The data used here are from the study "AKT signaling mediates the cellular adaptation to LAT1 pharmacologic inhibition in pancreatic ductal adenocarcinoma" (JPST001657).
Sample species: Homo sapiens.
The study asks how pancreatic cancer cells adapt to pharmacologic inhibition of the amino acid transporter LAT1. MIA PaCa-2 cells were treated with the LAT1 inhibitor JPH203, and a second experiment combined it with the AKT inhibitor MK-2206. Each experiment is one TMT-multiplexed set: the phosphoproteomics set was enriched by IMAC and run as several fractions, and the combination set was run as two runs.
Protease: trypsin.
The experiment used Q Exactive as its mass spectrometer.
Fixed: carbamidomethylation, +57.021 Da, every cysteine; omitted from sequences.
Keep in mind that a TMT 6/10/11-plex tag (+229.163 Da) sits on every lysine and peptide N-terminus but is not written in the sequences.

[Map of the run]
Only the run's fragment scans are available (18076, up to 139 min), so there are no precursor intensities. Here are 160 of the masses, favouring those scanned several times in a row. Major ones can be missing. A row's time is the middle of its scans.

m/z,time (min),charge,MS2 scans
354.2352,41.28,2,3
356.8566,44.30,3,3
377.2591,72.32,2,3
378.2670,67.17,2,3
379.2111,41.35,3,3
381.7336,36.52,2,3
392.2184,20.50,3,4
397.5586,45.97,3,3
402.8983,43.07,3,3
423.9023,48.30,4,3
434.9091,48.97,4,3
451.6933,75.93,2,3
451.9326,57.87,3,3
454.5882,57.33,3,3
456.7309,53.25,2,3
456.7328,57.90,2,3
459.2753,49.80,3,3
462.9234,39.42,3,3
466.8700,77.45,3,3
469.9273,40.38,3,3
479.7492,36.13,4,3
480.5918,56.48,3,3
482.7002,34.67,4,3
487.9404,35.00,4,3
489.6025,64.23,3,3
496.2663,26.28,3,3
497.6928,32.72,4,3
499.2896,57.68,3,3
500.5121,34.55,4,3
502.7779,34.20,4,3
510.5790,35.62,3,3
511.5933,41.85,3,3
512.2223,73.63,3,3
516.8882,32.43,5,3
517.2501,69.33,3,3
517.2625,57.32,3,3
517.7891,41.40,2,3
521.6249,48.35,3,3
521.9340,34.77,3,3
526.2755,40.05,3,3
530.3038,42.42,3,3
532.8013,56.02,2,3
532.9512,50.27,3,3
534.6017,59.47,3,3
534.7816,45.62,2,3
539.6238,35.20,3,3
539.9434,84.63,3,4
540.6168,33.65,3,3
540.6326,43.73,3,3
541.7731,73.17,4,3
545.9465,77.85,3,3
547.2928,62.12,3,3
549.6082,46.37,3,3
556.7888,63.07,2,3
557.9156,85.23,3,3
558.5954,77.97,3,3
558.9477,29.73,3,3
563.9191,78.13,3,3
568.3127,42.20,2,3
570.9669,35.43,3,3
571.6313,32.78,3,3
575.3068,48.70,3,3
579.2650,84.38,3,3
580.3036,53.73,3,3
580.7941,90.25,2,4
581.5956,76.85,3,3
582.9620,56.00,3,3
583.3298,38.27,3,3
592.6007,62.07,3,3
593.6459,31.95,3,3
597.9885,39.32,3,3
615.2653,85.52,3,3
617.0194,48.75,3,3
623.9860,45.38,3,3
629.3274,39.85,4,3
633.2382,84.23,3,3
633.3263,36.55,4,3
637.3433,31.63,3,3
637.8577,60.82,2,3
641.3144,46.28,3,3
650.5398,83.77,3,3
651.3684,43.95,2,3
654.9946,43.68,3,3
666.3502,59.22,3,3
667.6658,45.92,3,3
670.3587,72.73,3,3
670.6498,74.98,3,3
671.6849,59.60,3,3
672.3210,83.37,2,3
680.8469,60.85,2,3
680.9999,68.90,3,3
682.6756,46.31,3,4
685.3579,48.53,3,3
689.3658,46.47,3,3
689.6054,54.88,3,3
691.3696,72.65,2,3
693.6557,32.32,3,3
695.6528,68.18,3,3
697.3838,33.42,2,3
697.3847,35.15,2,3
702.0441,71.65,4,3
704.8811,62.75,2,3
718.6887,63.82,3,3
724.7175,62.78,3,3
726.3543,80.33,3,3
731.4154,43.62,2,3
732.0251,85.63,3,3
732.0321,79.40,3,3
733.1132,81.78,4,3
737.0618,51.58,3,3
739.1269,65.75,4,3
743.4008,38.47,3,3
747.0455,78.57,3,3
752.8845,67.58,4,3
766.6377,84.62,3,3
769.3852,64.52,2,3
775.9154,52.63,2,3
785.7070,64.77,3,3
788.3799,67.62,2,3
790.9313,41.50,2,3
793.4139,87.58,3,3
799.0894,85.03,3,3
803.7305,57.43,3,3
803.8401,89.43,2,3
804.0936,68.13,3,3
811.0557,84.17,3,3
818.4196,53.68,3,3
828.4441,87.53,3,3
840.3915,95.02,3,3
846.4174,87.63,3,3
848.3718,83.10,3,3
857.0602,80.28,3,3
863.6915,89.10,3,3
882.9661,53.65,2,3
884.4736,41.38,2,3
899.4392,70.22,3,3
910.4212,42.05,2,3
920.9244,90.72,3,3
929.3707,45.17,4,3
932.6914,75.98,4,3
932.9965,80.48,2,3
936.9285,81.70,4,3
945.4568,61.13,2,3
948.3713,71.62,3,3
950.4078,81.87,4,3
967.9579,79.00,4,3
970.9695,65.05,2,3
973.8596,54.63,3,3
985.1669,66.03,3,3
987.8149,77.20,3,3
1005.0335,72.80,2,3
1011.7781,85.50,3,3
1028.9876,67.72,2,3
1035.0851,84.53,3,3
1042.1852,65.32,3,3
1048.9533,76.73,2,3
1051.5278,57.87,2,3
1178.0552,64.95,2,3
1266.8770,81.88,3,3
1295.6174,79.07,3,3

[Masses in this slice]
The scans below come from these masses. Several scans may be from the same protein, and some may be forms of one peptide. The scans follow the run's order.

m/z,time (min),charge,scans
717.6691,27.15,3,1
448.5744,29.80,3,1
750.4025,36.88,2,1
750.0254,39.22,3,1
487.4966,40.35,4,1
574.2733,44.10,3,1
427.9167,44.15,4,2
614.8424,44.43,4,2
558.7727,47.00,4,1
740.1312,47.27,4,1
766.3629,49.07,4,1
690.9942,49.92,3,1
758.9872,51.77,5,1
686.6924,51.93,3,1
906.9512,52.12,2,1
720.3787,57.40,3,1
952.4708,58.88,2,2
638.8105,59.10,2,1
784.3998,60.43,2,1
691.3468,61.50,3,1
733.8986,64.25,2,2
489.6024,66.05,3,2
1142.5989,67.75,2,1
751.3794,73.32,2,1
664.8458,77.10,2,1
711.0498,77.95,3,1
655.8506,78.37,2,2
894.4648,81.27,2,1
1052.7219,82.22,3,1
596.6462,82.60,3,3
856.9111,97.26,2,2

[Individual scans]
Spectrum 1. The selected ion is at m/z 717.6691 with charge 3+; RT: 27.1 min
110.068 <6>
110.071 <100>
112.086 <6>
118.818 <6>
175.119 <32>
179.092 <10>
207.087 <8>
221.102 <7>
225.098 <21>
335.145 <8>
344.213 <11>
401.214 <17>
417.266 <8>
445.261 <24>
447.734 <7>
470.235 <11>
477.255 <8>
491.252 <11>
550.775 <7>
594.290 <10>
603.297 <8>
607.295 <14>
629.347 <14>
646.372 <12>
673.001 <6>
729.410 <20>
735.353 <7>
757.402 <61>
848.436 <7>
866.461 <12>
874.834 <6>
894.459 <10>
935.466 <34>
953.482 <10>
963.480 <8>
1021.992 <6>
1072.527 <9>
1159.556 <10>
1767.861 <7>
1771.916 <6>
Peak labels: y(1) +R 175.12, y(3) +PE 401.21, b(1) +N 344.21, b(2) +T 445.26, b(4) +PS 629.35, b(5) +Q 757.40, b(6) +H 894.46, b(6)++ 447.73, b(7)++ +S 491.25, b(9)++ +HS 603.30, y(4)-H3PO4 470.24, y(5)-H3PO4 607.30, y(6)-H3PO4 735.35, y(7)-H3PO4 848.44, y(8)-H3PO4 935.47, y(9)-H3PO4 1072.53, y(10)-H3PO4 1159.56, b(7)-H2O 963.48, b(8)-H2O++ 550.78, b(9)-H2O++ 594.29, a(2) 417.27, a(5) 729.41, a(6) 866.46, internal-HS-H2O 207.09, internal-HS 225.10, imm H 110.07, imm R-NH3 112.09
Suggested sequence: NTPSQHSHSIQHS[Phospho]PER
P(correct): 0.99
Other contenders: none

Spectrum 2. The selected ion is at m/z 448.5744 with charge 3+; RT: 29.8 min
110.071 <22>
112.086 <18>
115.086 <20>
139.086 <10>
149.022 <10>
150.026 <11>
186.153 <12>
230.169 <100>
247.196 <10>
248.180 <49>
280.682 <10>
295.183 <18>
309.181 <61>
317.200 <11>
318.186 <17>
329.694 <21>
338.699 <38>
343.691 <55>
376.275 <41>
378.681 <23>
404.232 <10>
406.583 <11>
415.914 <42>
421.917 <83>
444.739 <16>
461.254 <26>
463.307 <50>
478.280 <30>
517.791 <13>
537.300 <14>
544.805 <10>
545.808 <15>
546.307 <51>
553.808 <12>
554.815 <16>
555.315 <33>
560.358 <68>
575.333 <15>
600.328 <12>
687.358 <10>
Peak labels: y(1) +K 376.28, y(2) +S 463.31, y(3) +P 560.36, y(3)++ 280.68, b(1) +S 317.20, b(2) +S 404.23, b(3) +G 461.25, b(4)++ +R 309.18, b(4)-NH3 600.33, b(5)-H3PO4++ 343.69, p-H3PO4+++ 415.91, imm R-NH3 112.09, tag ion 230.17
Suggested sequence: SSGRS[Phospho]PSK
P(correct): 0.99
Other contenders: none

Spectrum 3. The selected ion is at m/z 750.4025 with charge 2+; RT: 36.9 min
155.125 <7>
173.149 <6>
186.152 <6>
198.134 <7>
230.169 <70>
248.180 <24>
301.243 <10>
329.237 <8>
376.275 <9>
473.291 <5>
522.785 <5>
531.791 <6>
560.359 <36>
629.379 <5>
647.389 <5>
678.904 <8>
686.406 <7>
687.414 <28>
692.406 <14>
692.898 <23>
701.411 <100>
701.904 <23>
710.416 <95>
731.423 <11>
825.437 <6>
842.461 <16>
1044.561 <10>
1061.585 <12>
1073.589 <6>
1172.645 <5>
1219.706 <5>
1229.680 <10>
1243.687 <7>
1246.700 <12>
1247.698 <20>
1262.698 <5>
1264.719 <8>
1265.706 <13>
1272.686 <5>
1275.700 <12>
Against scan 2, the neutral mass is about 156.09 Da heavier. Recurring here: scan 2's y(1) and y(3). Shifted by that mass: scan 2's b(1) to 473.29 (b(3) here).
Peak labels: y(1) +K 376.28, y(3) +PS 560.36, b(1) +V 329.24, b(3) +GS 473.29, y(4)-H3PO4 629.38, y(9)-H3PO4 1073.59, b(7)-H3PO4 842.46, a(1) 301.24, p-H3PO4++ 701.41, tag ion 230.17
Suggested sequence: VGSSGRS[Phospho]PSK
P(correct): 0.70
Other contenders: VGSS[Phospho]GRSPSK (0.25)
The fragments leave the site open.

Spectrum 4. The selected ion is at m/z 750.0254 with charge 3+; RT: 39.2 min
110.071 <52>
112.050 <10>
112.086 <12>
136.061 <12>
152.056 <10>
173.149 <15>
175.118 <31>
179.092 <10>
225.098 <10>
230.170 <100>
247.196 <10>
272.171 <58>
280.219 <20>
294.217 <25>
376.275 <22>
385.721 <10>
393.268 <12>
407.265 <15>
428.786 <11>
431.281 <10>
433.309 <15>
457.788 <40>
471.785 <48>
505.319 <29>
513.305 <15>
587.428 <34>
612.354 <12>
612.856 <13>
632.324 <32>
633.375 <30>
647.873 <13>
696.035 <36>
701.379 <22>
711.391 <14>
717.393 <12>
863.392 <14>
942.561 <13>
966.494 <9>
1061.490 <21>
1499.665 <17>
Peak labels: y(1) +R 175.12, y(2) +P 272.17, b(1) +K 587.43, b(1)++ 294.22, b(3)++ +PE 407.27, b(4) +E 942.56, b(4)++ 471.79, y(6)-H3PO4 632.32, y(8)-H3PO4 863.39, y(10)-H3PO4 1061.49, imm H 110.07, imm R-NH3 112.09, tag ion 230.17
Suggested sequence: KPEEM[Oxidation]PTACPGHS[Phospho]PR
P(correct): 0.99
Other contenders: none

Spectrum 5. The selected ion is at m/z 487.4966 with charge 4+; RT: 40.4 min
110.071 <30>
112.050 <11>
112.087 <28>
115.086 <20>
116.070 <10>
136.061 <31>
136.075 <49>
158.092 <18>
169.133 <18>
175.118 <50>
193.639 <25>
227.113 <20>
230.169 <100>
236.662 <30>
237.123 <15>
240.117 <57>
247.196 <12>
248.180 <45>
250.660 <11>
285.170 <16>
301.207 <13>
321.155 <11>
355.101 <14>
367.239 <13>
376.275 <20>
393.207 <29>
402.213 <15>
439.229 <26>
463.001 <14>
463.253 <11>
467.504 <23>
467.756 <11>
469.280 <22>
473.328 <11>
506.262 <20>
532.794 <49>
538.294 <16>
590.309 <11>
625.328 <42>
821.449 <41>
Peak labels: y(1) +R 175.12, y(3) +TY 439.23, y(4) +V 538.29, y(5) +S 625.33, y(7) +PV 821.45, y(9)++ +SR 532.79, y(10)++ +D 590.31, b(1)++ +R 193.64, b(2)++ +N 250.66, y(1)-NH3 158.09, y(2)-NH3 321.16, b(3)-H3PO4++ 285.17, b(5)-H3PO4++ 393.21, p-H3PO4++++ 463.00, imm R-NH3 112.09, imm Y 136.08, tag ion 230.17, p-H3PO4++++ M+1 463.25
Suggested sequence: RNS[Phospho]TDSRPVSVTYR
P(correct): 0.85
Other contenders: RNST[Phospho]DSRPVSVTYR (0.10)
The fragments leave the site open.

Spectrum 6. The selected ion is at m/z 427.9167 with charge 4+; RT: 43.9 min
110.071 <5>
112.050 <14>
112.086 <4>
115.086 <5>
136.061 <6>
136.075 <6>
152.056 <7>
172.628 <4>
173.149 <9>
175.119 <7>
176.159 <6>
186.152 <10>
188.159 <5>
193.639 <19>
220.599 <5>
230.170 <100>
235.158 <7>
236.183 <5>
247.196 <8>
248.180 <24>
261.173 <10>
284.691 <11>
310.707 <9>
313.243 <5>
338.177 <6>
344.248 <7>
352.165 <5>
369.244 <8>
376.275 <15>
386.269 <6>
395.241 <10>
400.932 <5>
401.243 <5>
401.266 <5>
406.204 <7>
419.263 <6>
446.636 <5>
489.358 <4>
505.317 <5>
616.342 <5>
Peak labels: -
Suggested sequence: no reliable match

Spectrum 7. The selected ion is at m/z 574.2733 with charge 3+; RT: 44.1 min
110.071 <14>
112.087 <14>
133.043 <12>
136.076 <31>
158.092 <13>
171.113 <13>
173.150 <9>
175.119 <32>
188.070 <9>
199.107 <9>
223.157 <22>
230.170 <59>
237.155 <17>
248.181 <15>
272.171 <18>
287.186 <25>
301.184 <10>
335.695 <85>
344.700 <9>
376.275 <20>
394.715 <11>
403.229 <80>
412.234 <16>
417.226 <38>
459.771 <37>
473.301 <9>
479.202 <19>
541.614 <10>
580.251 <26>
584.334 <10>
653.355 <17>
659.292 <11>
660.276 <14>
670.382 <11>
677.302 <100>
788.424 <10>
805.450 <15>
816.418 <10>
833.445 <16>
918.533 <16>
Peak labels: y(1) +R 175.12, y(4) +SGC 479.20, y(5) +T 580.25, y(6) +P 677.30, b(2) +RS 473.30, b(2)++ 237.16, b(3)++ +Q 301.18, y(1)-NH3 158.09, y(6)-H2O 659.29, y(6)-NH3 660.28, b(3)-NH3 584.33, b(4)-H3PO4 670.38, b(4)-H3PO4++ 335.70, b(5)-H3PO4 833.45, b(5)-H3PO4++ 417.23, p-H3PO4+++ 541.61, internal-PT-CO 171.11, internal-PT 199.11, imm R-NH3 112.09, imm C(cam) 133.04, imm Y 136.08, tag ion 230.17
Suggested sequence: RSQS[Phospho]YIPTSGCR
P(correct): 0.99
Other contenders: none

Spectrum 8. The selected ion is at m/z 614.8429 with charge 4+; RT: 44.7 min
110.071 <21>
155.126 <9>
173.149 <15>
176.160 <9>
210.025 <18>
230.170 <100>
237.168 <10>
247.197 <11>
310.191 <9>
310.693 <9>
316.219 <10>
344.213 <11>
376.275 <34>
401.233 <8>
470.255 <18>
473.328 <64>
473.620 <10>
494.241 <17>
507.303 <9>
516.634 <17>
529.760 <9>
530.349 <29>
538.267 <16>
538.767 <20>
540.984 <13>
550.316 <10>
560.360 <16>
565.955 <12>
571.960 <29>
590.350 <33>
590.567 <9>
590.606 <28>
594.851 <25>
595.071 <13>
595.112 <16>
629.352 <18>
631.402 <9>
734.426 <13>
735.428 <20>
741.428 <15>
Peak labels: y(1) +K 376.28, y(2) +P 473.33, y(2)++ 237.17, y(4) +GT 631.40, b(6)+++ 473.62, b(7)+++ +E 516.63, p-H3PO4++++ 590.35, tag ion 230.17, p-H3PO4++++ M+1 590.61
Suggested sequence: EESKKEET[Phospho]PGTPK
P(correct): 0.75
Other contenders: EES[Phospho]KKEETPGTPK (0.10)
The fragments leave the site open.

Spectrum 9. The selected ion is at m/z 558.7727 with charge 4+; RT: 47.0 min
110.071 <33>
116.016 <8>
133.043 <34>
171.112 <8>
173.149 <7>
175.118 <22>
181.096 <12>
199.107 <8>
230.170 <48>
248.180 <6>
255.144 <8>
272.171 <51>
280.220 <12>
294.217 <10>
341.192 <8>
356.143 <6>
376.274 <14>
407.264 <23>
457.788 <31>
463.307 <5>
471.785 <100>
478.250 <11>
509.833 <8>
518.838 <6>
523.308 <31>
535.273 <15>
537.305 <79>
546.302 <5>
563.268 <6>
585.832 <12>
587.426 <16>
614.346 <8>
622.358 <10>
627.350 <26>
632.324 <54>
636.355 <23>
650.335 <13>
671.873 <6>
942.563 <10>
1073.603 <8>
Against scan 4, the neutral mass is about 15.99 Da lighter. Recurring here: scan 4's b(1), b(1)++, b(3)++, b(4), b(4)++, y(1) and y(2).
Peak labels: y(1) +R 175.12, y(2) +P 272.17, b(1) +K 587.43, b(1)++ 294.22, b(3)++ +PE 407.26, b(4) +E 942.56, b(4)++ 471.79, b(5) +M 1073.60, b(5)++ 537.31, b(6)++ +P 585.83, b(7)++ +T 636.36, b(8)++ +A 671.87, y(2)-NH3 255.14, y(3)-H3PO4 341.19, y(4)-H3PO4 478.25, y(5)-H3PO4 535.27, y(6)-H3PO4 632.32, b(7)-H2O++ 627.35, internal-PT-CO 171.11, internal-PT-H2O 181.10, internal-PT 199.11, internal-PEE 356.14, imm H 110.07, imm C(cam) 133.04, tag ion 230.17
Suggested sequence: KPEEMPTACPGHS[Phospho]PR
P(correct): 0.99
Other contenders: none

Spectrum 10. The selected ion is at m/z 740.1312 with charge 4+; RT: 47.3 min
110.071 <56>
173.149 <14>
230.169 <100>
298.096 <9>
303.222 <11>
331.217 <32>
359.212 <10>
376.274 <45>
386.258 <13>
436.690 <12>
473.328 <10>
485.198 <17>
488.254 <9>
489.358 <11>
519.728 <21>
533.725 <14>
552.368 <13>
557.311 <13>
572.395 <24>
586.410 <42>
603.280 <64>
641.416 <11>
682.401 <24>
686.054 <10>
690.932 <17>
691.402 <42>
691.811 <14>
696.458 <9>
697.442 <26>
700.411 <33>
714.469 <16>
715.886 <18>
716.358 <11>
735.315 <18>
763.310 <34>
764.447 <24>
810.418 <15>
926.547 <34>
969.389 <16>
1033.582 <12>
Peak labels: -
Suggested sequence: not identified

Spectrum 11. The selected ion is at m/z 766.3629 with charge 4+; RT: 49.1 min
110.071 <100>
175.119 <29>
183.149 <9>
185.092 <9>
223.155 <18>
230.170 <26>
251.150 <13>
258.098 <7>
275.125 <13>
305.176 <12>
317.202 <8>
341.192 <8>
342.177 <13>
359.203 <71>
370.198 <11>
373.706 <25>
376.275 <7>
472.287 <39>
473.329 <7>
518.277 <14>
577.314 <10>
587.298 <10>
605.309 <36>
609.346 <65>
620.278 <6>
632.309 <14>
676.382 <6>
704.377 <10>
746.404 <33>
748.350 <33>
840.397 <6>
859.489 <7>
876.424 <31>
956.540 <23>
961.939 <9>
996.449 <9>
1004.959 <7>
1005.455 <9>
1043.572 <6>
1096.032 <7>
Peak labels: y(1) +R 175.12, y(3) +PS 359.20, y(4) +I 472.29, y(5) +H 609.35, y(5)++ 305.18, y(6) +H 746.40, y(6)++ 373.71, y(7) +I 859.49, y(8) +P 956.54, y(9) +S 1043.57, b(1) +S 317.20, b(4) +GSG 518.28, b(5) +S 605.31, b(6) +V 704.38, b(8) +GN[Deamidated] 876.42, y(3)-H2O 341.19, y(3)-NH3 342.18, b(5)-H2O 587.30, b(14)-H3PO4++ 748.35, b(16)-H3PO4++ 840.40, b(19)-H3PO4++ 1004.96, a(5) 577.31, a(6) 676.38, internal-SP 185.09, internal-IH-CO 223.16, internal-IH 251.15, internal-HH 275.13, imm H 110.07, tag ion 230.17, b(19)-H3PO4++ M+1 1005.46
Suggested sequence: SGSGSVGN[Deamidated]GS[Phospho]SRYSPSQNSPIHHIPSR
P(correct): 0.90
Other contenders: none

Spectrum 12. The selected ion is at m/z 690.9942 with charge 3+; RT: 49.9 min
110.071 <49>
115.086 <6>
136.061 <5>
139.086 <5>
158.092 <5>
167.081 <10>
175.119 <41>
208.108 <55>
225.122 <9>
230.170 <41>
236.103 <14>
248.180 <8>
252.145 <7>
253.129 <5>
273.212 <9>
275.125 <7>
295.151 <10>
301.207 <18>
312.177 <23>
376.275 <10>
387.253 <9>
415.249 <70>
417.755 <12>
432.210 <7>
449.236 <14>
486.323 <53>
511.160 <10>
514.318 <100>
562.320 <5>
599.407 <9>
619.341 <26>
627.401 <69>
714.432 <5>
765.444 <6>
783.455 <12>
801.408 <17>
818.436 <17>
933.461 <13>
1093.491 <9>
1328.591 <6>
Peak labels: y(1) +R 175.12, y(2) +H 312.18, y(3) +H 449.24, y(3)++ 225.12, y(4) +L 562.32, y(5) +G 619.34, y(7) +QA 818.44, y(8) +D 933.46, y(9) +C 1093.49, b(1) +A 301.21, b(2) +N 415.25, b(3) +V 514.32, b(4) +L 627.40, b(5) +S 714.43, y(1)-NH3 158.09, y(2)-NH3 295.15, y(3)-NH3 432.21, y(7)-NH3 801.41, b(6)-H3PO4 783.46, a(1) 273.21, a(2) 387.25, a(3) 486.32, a(4) 599.41, internal-HH 275.13, imm H 110.07, tag ion 230.17
Suggested sequence: ANVLSS[Phospho]PCDQAGLHHR
P(correct): 0.95
Other contenders: none

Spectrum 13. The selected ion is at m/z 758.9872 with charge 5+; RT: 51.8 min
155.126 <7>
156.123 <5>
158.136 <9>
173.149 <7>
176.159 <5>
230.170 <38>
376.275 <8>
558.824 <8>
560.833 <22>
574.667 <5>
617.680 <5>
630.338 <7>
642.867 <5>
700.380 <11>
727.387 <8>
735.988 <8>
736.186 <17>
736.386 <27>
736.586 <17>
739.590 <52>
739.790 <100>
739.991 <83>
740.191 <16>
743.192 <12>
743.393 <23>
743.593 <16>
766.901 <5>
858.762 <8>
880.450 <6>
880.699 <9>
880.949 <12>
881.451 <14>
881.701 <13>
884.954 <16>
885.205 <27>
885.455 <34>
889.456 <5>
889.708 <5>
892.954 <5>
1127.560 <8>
Peak labels: -
Suggested sequence: unknown

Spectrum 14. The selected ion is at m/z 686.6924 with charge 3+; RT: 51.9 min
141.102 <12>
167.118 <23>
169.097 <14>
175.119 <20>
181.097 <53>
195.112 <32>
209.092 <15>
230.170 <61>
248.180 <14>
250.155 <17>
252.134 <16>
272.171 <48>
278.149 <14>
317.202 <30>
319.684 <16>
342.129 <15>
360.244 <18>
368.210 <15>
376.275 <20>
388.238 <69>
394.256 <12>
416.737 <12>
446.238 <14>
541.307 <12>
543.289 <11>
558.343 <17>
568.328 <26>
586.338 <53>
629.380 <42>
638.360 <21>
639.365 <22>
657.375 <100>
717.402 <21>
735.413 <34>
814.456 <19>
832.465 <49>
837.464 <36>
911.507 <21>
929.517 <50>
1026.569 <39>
Peak labels: y(1) +R 175.12, y(2) +P 272.17, y(5) +PAT 541.31, y(6) +P 638.36, y(6)++ 319.68, y(7) +P 735.41, y(7)++ 368.21, y(8) +P 832.47, y(8)++ 416.74, y(9) +P 929.52, y(10) +P 1026.57, b(1) +S 317.20, b(2) +A 388.24, b(4) +PT 586.34, b(5) +A 657.38, y(7)-H2O 717.40, y(8)-H2O 814.46, y(9)-H2O 911.51, b(4)-H2O 568.33, b(5)-H2O 639.37, b(7)-H3PO4 837.46, a(2) 360.24, a(4) 558.34, a(5) 629.38, internal-AP-CO 141.10, internal-PP-CO 167.12, internal-AP 169.10, internal-PP 195.11, tag ion 230.17
Suggested sequence: SAPTAPT[Phospho]PPPPPPPATPR
P(correct): 0.99
Other contenders: none

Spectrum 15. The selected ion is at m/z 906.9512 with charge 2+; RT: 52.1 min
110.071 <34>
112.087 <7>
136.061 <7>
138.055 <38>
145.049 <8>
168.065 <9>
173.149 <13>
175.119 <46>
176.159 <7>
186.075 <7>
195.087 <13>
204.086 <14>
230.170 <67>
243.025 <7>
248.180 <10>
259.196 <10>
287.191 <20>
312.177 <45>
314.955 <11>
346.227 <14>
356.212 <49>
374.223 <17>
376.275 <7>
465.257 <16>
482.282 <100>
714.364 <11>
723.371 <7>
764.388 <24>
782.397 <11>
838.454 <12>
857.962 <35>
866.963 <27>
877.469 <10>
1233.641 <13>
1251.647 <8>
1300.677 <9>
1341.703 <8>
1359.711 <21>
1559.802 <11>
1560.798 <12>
Peak labels: y(1) +R 175.12, y(4) +HGL 482.28, y(8) 838.45, y(13) 1359.71, b(1) +G 287.19, y(4)-NH3 465.26, y(13)-H2O 1341.70, b(2)-H3PO4 356.21, b(6)-H3PO4 764.39, b(7)-H3PO4 877.47, b(11)-H3PO4 1233.64, b(13)-H3PO4++ 714.36, a(1) 259.20, p-H3PO4++ 857.96, internal-HG 195.09, imm H 110.07, imm R-NH3 112.09, tag ion 230.17
Suggested sequence: GS[Phospho]PSSHLLGADHGLR
P(correct): 0.85
Other contenders: GSPSS[Phospho]HLLGADHGLR (0.05); GSPS[Phospho]SHLLGADHGLR (0.05)
The fragments leave the site open.

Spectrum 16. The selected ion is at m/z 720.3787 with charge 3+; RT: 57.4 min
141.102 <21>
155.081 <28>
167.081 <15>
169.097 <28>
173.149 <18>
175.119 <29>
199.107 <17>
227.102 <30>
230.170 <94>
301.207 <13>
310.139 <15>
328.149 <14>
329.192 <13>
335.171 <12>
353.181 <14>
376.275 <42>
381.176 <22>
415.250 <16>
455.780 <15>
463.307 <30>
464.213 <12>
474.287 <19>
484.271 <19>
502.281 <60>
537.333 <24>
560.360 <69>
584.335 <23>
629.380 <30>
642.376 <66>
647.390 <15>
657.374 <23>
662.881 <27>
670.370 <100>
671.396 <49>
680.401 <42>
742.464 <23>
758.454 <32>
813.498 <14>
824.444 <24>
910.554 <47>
Peak labels: y(1) +K 376.28, y(2) +S 463.31, y(3) +P 560.36, b(1) +A 301.21, b(3) +GG 415.25, b(4) +S 502.28, b(6) +PA 670.37, b(8) +PG 824.44, y(4)-H3PO4 629.38, y(5)-H3PO4 742.46, y(6)-H3PO4 813.50, y(7)-H3PO4 910.55, y(7)-H3PO4++ 455.78, b(4)-H2O 484.27, a(4) 474.29, a(6) 642.38, internal-PA-CO 141.10, internal-PG 155.08, internal-PA 169.10, internal-TP 199.11, internal-PE 227.10, internal-PET-H2O 310.14, internal-PET 328.15, internal-SPAP 353.18, internal-PGPE 381.18, tag ion 230.17
Suggested sequence: AGGSPAPGPETPAIS[Phospho]PSK
P(correct): 0.99
Other contenders: none

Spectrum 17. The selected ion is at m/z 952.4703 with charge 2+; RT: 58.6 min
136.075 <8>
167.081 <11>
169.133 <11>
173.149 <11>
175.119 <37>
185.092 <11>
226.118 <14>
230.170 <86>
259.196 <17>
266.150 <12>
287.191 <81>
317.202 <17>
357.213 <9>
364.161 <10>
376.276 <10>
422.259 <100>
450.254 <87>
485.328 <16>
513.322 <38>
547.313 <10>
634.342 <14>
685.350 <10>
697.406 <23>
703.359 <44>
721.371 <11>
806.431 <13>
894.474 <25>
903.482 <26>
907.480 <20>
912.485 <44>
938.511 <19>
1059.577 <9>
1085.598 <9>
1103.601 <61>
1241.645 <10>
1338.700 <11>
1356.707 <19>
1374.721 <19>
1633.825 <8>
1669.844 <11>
Peak labels: y(1) +R 175.12, y(8) 806.43, y(9) +T 907.48, y(11) +PV 1103.60, b(1) +G 287.19, b(2) +Y 450.25, b(3) +P 547.31, b(4) +S 634.34, y(11)-H2O 1085.60, y(14)-H3PO4 1356.71, b(5)-H3PO4 703.36, a(1) 259.20, a(2) 422.26, p-H3PO4++ 903.48, internal-PS-H2O 167.08, internal-PS 185.09, imm Y 136.08, tag ion 230.17
Suggested sequence: GYPSS[Phospho]PVTTASGTTLR
P(correct): 0.85
Other contenders: GYPS[Phospho]SPVTTASGTTLR (0.10)
The fragments leave the site open.

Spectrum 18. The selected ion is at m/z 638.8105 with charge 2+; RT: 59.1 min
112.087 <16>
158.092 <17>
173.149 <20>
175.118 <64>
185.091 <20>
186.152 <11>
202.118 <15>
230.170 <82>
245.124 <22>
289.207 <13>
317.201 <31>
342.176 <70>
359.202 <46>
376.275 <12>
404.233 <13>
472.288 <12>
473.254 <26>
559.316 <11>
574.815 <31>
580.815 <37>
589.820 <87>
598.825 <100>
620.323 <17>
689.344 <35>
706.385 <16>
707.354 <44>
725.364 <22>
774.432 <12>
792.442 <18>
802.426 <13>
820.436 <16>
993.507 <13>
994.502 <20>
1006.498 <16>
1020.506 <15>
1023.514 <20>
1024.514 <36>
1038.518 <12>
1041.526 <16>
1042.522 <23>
Peak labels: y(1) +R 175.12, y(3) +PS 359.20, y(4) +L 472.29, y(5) +S 559.32, y(6) +F 706.39, b(1) +S 317.20, b(2) +S 404.23, y(1)-NH3 158.09, y(2)-NH3 245.12, y(3)-NH3 342.18, b(3)-H3PO4 473.25, b(4)-H3PO4 620.32, b(5)-H3PO4 707.35, b(6)-H3PO4 820.44, a(1) 289.21, p-H3PO4++ 589.82, internal-PS 185.09, imm R-NH3 112.09, tag ion 230.17
Suggested sequence: SSS[Phospho]FSLPSR
P(correct): 0.95
Other contenders: none

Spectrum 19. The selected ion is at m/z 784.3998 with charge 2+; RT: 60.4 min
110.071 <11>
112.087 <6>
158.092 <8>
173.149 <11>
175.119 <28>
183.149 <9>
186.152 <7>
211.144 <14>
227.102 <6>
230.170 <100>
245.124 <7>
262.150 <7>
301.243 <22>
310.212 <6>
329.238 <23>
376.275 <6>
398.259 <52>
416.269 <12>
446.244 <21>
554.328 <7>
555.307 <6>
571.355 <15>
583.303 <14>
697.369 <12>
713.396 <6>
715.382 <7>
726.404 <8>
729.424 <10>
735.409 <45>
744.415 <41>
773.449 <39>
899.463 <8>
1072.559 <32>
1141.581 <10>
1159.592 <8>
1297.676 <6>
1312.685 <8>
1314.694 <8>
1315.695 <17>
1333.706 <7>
Peak labels: y(1) +R 175.12, y(2) +S 262.15, y(5) +PLV 571.36, y(7) +TT 773.45, y(10) +PSD 1072.56, b(1) +V 329.24, y(1)-NH3 158.09, y(2)-NH3 245.12, y(5)-NH3 554.33, y(11)-H3PO4 1141.58, b(2)-H3PO4 398.26, b(5)-H3PO4 697.37, b(7)-H3PO4 899.46, a(1) 301.24, p-H3PO4++ 735.41, internal-PL-CO 183.15, internal-PL 211.14, internal-PLV 310.21, imm R-NH3 112.09, tag ion 230.17
Suggested sequence: VS[Phospho]PSDTTPLVSR
P(correct): 0.95
Other contenders: none

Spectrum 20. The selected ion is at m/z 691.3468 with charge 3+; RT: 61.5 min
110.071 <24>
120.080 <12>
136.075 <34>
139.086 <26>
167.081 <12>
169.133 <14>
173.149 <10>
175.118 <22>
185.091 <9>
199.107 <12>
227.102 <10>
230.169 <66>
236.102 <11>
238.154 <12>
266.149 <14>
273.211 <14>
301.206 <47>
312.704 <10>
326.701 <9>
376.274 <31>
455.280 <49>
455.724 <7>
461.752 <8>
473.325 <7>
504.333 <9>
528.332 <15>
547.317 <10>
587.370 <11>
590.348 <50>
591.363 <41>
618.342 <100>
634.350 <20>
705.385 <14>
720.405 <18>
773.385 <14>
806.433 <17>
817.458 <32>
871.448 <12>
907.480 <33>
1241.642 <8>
Against scan 17, the neutral mass is about 168.09 Da heavier. Shared peaks include that scan's y(1), y(8) and y(9). Moved by the same mass: that scan's b(1) to 455.28 (b(3) here), b(2) to 618.34 (b(4) here).
Peak labels: y(1) +R 175.12, y(5) 547.32, y(6) +S 634.35, y(7) +A 705.39, y(8) +T 806.43, y(9) +T 907.48, b(1) +A 301.21, b(3) +PG 455.28, b(4) +Y 618.34, b(7)-H3PO4 871.45, a(1) 273.21, a(4) 590.35, internal-PS-H2O 167.08, internal-PS 185.09, imm Y 136.08, tag ion 230.17
Suggested sequence: APGYPSS[Phospho]PVTTASGTTLR
P(correct): 0.75
Other contenders: APGYPS[Phospho]SPVTTASGTTLR (0.20)
The fragments leave the site open.

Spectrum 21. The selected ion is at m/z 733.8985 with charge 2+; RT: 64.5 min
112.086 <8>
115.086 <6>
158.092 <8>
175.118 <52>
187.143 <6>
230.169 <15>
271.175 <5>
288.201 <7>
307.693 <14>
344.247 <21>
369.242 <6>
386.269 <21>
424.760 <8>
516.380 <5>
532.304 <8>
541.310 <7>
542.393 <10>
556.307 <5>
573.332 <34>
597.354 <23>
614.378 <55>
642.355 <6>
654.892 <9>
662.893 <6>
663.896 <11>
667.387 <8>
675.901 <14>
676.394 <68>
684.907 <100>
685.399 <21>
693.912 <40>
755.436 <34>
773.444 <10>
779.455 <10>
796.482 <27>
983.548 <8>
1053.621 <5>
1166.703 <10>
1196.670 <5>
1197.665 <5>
Peak labels: y(1) +R 175.12, y(2) +L 288.20, y(5) +PST 573.33, b(1) +R 386.27, b(3) +ID 614.38, y(1)-NH3 158.09, y(2)-NH3 271.18, y(5)-NH3 556.31, y(6)-H3PO4 642.36, y(7)-H3PO4 755.44, y(9)-H3PO4 983.55, b(3)-NH3 597.35, b(5)-H3PO4 796.48, b(8)-H3PO4++ 541.31, p-H3PO4++ 684.91, imm R-NH3 112.09, tag ion 230.17
Suggested sequence: RIDIS[Phospho]PSTLR
P(correct): 0.99
Other contenders: none

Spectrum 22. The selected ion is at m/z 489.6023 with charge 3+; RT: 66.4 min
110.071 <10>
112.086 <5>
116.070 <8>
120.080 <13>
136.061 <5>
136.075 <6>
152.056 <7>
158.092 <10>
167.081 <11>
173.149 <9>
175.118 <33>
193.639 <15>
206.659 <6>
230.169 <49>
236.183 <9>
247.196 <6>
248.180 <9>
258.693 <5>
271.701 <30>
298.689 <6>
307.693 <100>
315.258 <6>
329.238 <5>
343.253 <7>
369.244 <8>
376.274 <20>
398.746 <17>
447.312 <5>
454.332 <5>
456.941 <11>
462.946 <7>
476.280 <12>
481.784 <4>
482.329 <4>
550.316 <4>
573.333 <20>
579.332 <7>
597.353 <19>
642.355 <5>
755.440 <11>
Peak labels: y(1) +R 175.12, y(4) +STL 476.28, y(5) +P 573.33, b(1)++ +R 193.64, b(3)++ +ID 307.69, y(1)-NH3 158.09, y(6)-H3PO4 642.36, y(7)-H3PO4 755.44, b(2)-NH3 482.33, b(3)-NH3 597.35, b(3)-H2O++ 298.69, b(5)-H3PO4++ 398.75, p-H3PO4+++ 456.94, imm R-NH3 112.09, tag ion 230.17
Suggested sequence: RIDIS[Phospho]PSTLR
P(correct): 0.99
Other contenders: none

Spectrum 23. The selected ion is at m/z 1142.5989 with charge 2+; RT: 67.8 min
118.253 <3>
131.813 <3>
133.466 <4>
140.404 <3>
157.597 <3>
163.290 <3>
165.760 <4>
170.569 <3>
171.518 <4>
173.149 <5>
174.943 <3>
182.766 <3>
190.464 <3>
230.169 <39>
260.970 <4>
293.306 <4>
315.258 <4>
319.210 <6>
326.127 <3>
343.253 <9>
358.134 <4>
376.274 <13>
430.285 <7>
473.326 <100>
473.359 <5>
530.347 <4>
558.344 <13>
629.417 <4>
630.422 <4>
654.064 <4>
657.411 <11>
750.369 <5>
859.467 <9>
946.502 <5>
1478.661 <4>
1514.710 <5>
Peak labels: y(1) +K 376.27, y(2) +P 473.33, b(1) +L 343.25, b(2) +S 430.29, b(3) +Q 558.34, b(4) +V 657.41, b(6) +SD 859.47, b(7) +S 946.50, a(1) 315.26, a(3) 530.35, a(4) 629.42, tag ion 230.17
Suggested sequence: LSQVSDSVS[Phospho]GQTVVDPK
P(correct): 0.60
Other contenders: LSQVSDSVSGQT[Phospho]VVDPK (0.35)
The fragments leave the site open.

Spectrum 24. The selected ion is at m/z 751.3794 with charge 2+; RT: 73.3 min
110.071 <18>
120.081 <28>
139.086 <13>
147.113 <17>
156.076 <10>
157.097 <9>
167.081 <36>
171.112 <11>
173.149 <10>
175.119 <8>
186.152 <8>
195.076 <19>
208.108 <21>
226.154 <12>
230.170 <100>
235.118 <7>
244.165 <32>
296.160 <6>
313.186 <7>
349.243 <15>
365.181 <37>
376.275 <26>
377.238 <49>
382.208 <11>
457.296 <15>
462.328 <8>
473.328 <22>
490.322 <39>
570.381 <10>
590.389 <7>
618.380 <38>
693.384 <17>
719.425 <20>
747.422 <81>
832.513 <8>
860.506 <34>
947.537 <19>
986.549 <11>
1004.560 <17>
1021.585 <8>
Peak labels: y(1) +K 376.28, y(2) +N 490.32, y(3) +Q 618.38, y(4) +E 747.42, b(1) +F 377.24, a(1) 349.24, imm F 120.08, tag ion 230.17
Suggested sequence: FS[Phospho]PNEQNK
P(correct): 0.95
Other contenders: none

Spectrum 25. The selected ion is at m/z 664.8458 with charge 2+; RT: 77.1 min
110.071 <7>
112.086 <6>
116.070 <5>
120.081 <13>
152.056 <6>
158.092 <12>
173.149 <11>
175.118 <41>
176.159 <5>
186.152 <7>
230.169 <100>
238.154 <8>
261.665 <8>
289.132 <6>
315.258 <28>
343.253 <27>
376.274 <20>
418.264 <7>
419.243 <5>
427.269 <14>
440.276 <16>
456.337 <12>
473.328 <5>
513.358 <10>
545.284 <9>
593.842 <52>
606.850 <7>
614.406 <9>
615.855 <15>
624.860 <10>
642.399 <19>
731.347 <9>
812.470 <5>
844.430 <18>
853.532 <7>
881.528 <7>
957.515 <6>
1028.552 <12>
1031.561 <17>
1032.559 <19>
Peak labels: y(1) +R 175.12, y(3) +LM 419.24, b(1) +I 343.25, b(2) +L 456.34, b(3) +G 513.36, b(4) +E 642.40, y(1)-NH3 158.09, y(2)-NH3 289.13, b(6)-H3PO4 812.47, a(1) 315.26, a(4) 614.41, p-H3PO4++ 615.86, imm R-NH3 112.09, tag ion 230.17
Suggested sequence: ILGETS[Phospho]LMR
P(correct): 0.70
Other contenders: ILGET[Phospho]SLMR (0.25)
The fragments leave the site open.

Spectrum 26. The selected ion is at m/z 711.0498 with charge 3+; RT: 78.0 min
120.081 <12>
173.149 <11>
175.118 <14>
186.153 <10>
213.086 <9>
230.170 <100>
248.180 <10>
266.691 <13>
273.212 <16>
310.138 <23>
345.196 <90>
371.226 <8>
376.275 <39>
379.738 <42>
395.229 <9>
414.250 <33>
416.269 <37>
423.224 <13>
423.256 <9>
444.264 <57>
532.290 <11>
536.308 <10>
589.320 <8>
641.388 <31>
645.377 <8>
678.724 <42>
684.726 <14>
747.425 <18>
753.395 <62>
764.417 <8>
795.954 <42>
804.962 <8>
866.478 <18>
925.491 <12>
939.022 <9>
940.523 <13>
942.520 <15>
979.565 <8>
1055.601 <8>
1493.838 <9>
Peak labels: y(1) +R 175.12, y(8) 942.52, y(9) +L 1055.60, y(11)++ +LL 641.39, y(8)-NH3 925.49, tag ion 230.17
Suggested sequence: S[Phospho]MALHLLLGQRLDTPR picked at isotope +1
P(correct): 0.55
Other contenders: none

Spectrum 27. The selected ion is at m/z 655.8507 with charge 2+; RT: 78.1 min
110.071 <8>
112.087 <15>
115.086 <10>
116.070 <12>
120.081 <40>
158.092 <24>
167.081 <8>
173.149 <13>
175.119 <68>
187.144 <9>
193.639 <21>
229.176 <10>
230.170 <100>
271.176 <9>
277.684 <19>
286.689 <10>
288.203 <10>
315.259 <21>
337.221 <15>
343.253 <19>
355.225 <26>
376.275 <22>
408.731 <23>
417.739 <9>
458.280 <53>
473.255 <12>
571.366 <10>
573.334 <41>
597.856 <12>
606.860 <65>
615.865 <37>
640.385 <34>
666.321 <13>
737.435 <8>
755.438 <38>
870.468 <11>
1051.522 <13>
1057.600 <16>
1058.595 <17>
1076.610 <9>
Relative to scan 21, this peptide measures about 156.10 Da lighter. Shared peaks include scan 21's y(1), y(2) and y(5). Shifted by that mass: scan 21's b(3) to 458.28 (b(2) here).
Peak labels: y(1) +R 175.12, y(2) +L 288.20, y(5) +PST 573.33, b(1) +I 343.25, b(2) +D 458.28, b(3) +I 571.37, y(1)-NH3 158.09, y(2)-NH3 271.18, y(7)-H3PO4 755.44, y(8)-H3PO4 870.47, b(4)-H3PO4 640.39, b(5)-H3PO4 737.44, a(1) 315.26, p-H3PO4++ 606.86, imm R-NH3 112.09, tag ion 230.17
Suggested sequence: IDIS[Phospho]PSTLR
P(correct): 0.99
Other contenders: none

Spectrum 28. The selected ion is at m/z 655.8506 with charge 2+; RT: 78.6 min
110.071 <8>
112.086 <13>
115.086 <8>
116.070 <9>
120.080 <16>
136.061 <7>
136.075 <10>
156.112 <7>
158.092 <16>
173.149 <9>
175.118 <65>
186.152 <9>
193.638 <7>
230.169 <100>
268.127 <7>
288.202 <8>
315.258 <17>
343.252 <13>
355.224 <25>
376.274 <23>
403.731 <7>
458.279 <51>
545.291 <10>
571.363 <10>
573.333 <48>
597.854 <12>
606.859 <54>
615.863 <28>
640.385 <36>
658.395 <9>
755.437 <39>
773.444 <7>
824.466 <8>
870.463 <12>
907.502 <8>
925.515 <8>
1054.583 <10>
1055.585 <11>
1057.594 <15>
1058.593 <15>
The same precursor as scan 27. Shared peaks include that scan's b(1), b(2), b(3), y(1), y(2) and y(5).
Peak labels: y(1) +R 175.12, y(2) +L 288.20, y(5) +PST 573.33, b(1) +I 343.25, b(2) +D 458.28, b(3) +I 571.36, y(1)-NH3 158.09, y(7)-H3PO4 755.44, y(8)-H3PO4 870.46, b(4)-H3PO4 640.39, b(6)-H3PO4 824.47, b(7)-H3PO4 925.52, a(1) 315.26, p-H3PO4++ 606.86, imm R-NH3 112.09, tag ion 230.17
Suggested sequence: IDIS[Phospho]PSTLR
P(correct): 0.99
Other contenders: none

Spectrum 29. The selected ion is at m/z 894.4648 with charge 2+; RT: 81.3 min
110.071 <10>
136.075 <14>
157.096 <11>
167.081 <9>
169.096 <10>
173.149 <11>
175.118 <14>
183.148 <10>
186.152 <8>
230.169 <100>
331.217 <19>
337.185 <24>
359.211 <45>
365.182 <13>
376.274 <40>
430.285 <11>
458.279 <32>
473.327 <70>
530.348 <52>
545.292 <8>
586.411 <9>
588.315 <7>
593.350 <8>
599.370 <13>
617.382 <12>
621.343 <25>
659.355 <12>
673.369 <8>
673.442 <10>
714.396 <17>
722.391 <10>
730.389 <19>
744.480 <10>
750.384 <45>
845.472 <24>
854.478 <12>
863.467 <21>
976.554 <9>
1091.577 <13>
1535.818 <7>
Peak labels: y(1) +K 376.27, y(3) +PG 530.35, b(1) +E 359.21, b(2) +V 458.28, b(3) +Y 621.34, b(4) +E 750.38, b(5) +L 863.47, b(6) +L 976.55, b(7) +D 1091.58, y(4)-H3PO4 599.37, y(5)-H3PO4 714.40, a(1) 331.22, a(2) 430.29, a(3) 593.35, a(4) 722.39, p-H3PO4++ 845.47, imm Y 136.08, tag ion 230.17
Suggested sequence: EVYELLDS[Phospho]PGK
P(correct): 0.98
Other contenders: none

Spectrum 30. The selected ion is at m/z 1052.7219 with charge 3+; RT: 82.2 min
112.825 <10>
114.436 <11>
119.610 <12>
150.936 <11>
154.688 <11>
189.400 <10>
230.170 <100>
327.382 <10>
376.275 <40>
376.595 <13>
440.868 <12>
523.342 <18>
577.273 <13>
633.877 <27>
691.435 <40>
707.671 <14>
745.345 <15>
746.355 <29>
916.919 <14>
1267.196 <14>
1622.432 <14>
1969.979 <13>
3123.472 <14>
Peak labels: -
Suggested sequence: no reliable match

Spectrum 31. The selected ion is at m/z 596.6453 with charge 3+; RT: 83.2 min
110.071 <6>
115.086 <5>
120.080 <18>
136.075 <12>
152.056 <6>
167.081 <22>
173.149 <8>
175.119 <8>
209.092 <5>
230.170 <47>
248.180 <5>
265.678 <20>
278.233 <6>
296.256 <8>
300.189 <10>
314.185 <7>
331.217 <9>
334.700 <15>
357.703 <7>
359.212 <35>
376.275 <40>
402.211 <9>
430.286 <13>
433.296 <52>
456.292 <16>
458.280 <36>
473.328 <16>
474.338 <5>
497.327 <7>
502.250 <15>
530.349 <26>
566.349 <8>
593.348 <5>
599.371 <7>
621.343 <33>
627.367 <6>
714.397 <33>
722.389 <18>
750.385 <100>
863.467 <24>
Same neutral mass as scan 29, in a different charge state, but 2 min later. The peaks in common include that scan's b(1), b(2), b(3), b(4), b(5), y(1) and y(3).
Peak labels: y(1) +K 376.28, y(2) +G 433.30, y(3) +P 530.35, y(3)++ 265.68, b(1) +E 359.21, b(2) +V 458.28, b(3) +Y 621.34, b(4) +E 750.39, b(5) +L 863.47, y(4)-H3PO4 599.37, y(4)-H3PO4++ 300.19, y(5)-H3PO4 714.40, y(5)-H3PO4++ 357.70, a(1) 331.22, a(2) 430.29, a(3) 593.35, a(4) 722.39, imm Y 136.08, tag ion 230.17
Suggested sequence: EVYELLDS[Phospho]PGK
P(correct): 0.99
Other contenders: none

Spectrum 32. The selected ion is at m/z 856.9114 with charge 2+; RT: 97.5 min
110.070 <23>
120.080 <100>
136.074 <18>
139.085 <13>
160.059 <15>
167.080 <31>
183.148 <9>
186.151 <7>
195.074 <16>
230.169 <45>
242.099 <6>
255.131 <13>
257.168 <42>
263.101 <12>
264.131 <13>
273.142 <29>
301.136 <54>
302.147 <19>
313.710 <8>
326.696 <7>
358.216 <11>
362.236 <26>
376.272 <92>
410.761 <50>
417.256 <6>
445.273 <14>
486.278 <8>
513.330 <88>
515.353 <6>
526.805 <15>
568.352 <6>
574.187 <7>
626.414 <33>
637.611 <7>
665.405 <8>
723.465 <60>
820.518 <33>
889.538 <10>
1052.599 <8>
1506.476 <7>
Peak labels: -
Suggested sequence: unknown

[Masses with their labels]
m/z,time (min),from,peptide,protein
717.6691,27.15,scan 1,NTPSQHSHSIQHS[Phospho]PER,BCLAF1
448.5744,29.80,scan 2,SSGRS[Phospho]PSK,SEC61B
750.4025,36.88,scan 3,VGSSGRS[Phospho]PSK (site uncertain),SEC61B
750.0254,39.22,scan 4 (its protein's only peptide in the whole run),KPEEM[Oxidation]PTACPGHS[Phospho]PR,SMARCAL1 (rests on one peptide)
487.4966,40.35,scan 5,RNS[Phospho]TDSRPVSVTYR (site uncertain),WDR20
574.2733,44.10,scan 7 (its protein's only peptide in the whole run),RSQS[Phospho]YIPTSGCR,PLEKHA2 (rests on one peptide)
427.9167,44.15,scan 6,no label,-
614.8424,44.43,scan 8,EESKKEET[Phospho]PGTPK (site uncertain),SEC62
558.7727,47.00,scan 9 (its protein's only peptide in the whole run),KPEEMPTACPGHS[Phospho]PR,SMARCAL1 (rests on one peptide)
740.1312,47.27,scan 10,no label,-
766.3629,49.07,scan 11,SGSGSVGN[Deamidated]GS[Phospho]SRYSPSQNSPIHHIPSR,BCLAF1
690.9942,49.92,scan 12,ANVLSS[Phospho]PCDQAGLHHR,FAM53B
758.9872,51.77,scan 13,no label,-
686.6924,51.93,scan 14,SAPTAPT[Phospho]PPPPPPPATPR,ZMYM3
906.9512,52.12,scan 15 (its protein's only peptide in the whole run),GS[Phospho]PSSHLLGADHGLR (site uncertain),PRPF40B (rests on one peptide)
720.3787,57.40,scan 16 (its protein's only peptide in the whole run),AGGSPAPGPETPAIS[Phospho]PSK,DUT (rests on one peptide)
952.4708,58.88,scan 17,GYPSS[Phospho]PVTTASGTTLR (site uncertain),CHD8
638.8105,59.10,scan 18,SSS[Phospho]FSLPSR,FAM53B
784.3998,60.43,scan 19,VS[Phospho]PSDTTPLVSR,CHD8
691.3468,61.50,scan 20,APGYPSS[Phospho]PVTTASGTTLR (site uncertain),CHD8
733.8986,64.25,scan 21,RIDIS[Phospho]PSTLR,BCLAF1
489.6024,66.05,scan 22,RIDIS[Phospho]PSTLR,BCLAF1
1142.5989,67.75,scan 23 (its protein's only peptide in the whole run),LSQVSDSVS[Phospho]GQTVVDPK (site uncertain),PRPF6 (rests on one peptide)
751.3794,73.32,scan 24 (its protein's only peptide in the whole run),FS[Phospho]PNEQNK,"sspA of Staphylococcus aureus, a contaminant (rests on one peptide)"
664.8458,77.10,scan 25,ILGETS[Phospho]LMR (site uncertain),CHEK2
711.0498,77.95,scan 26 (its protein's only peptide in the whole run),S[Phospho]MALHLLLGQRLDTPR picked at isotope +1 (uncertain),"DOCK6, if the peptide is right (rests on one peptide)"
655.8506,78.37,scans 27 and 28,IDIS[Phospho]PSTLR,BCLAF1
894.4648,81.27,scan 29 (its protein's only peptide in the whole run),EVYELLDS[Phospho]PGK,PAICS (rests on one peptide)
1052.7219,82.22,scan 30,no label,-
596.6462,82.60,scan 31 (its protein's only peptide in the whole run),EVYELLDS[Phospho]PGK,PAICS (rests on one peptide)
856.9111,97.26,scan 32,no label,-

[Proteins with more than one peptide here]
- Scans 1, 11, 21, 22, 27 and 28: 4 peptides of Bcl-2-associated transcription factor 1 (BCLAF1, Q9NYF8). These scans cover residues 256-298 and 654-663 of its 920 residues.
- Scans 2 and 3: 2 peptides of Protein transport protein Sec61 subunit beta (SEC61B, P60468). These scans cover residues 11-20 of its 96 residues.
- Scans 12 and 18: 2 peptides of Protein FAM53B (FAM53B, Q14153). These scans cover residues 165-189 of its 422 residues.
- Scans 17, 19 and 20: 3 peptides of Chromodomain-helicase-DNA-binding protein 8 (CHD8, Q9HCK8). These scans cover residues 2045-2056 and 2513-2530 of its 2581 residues.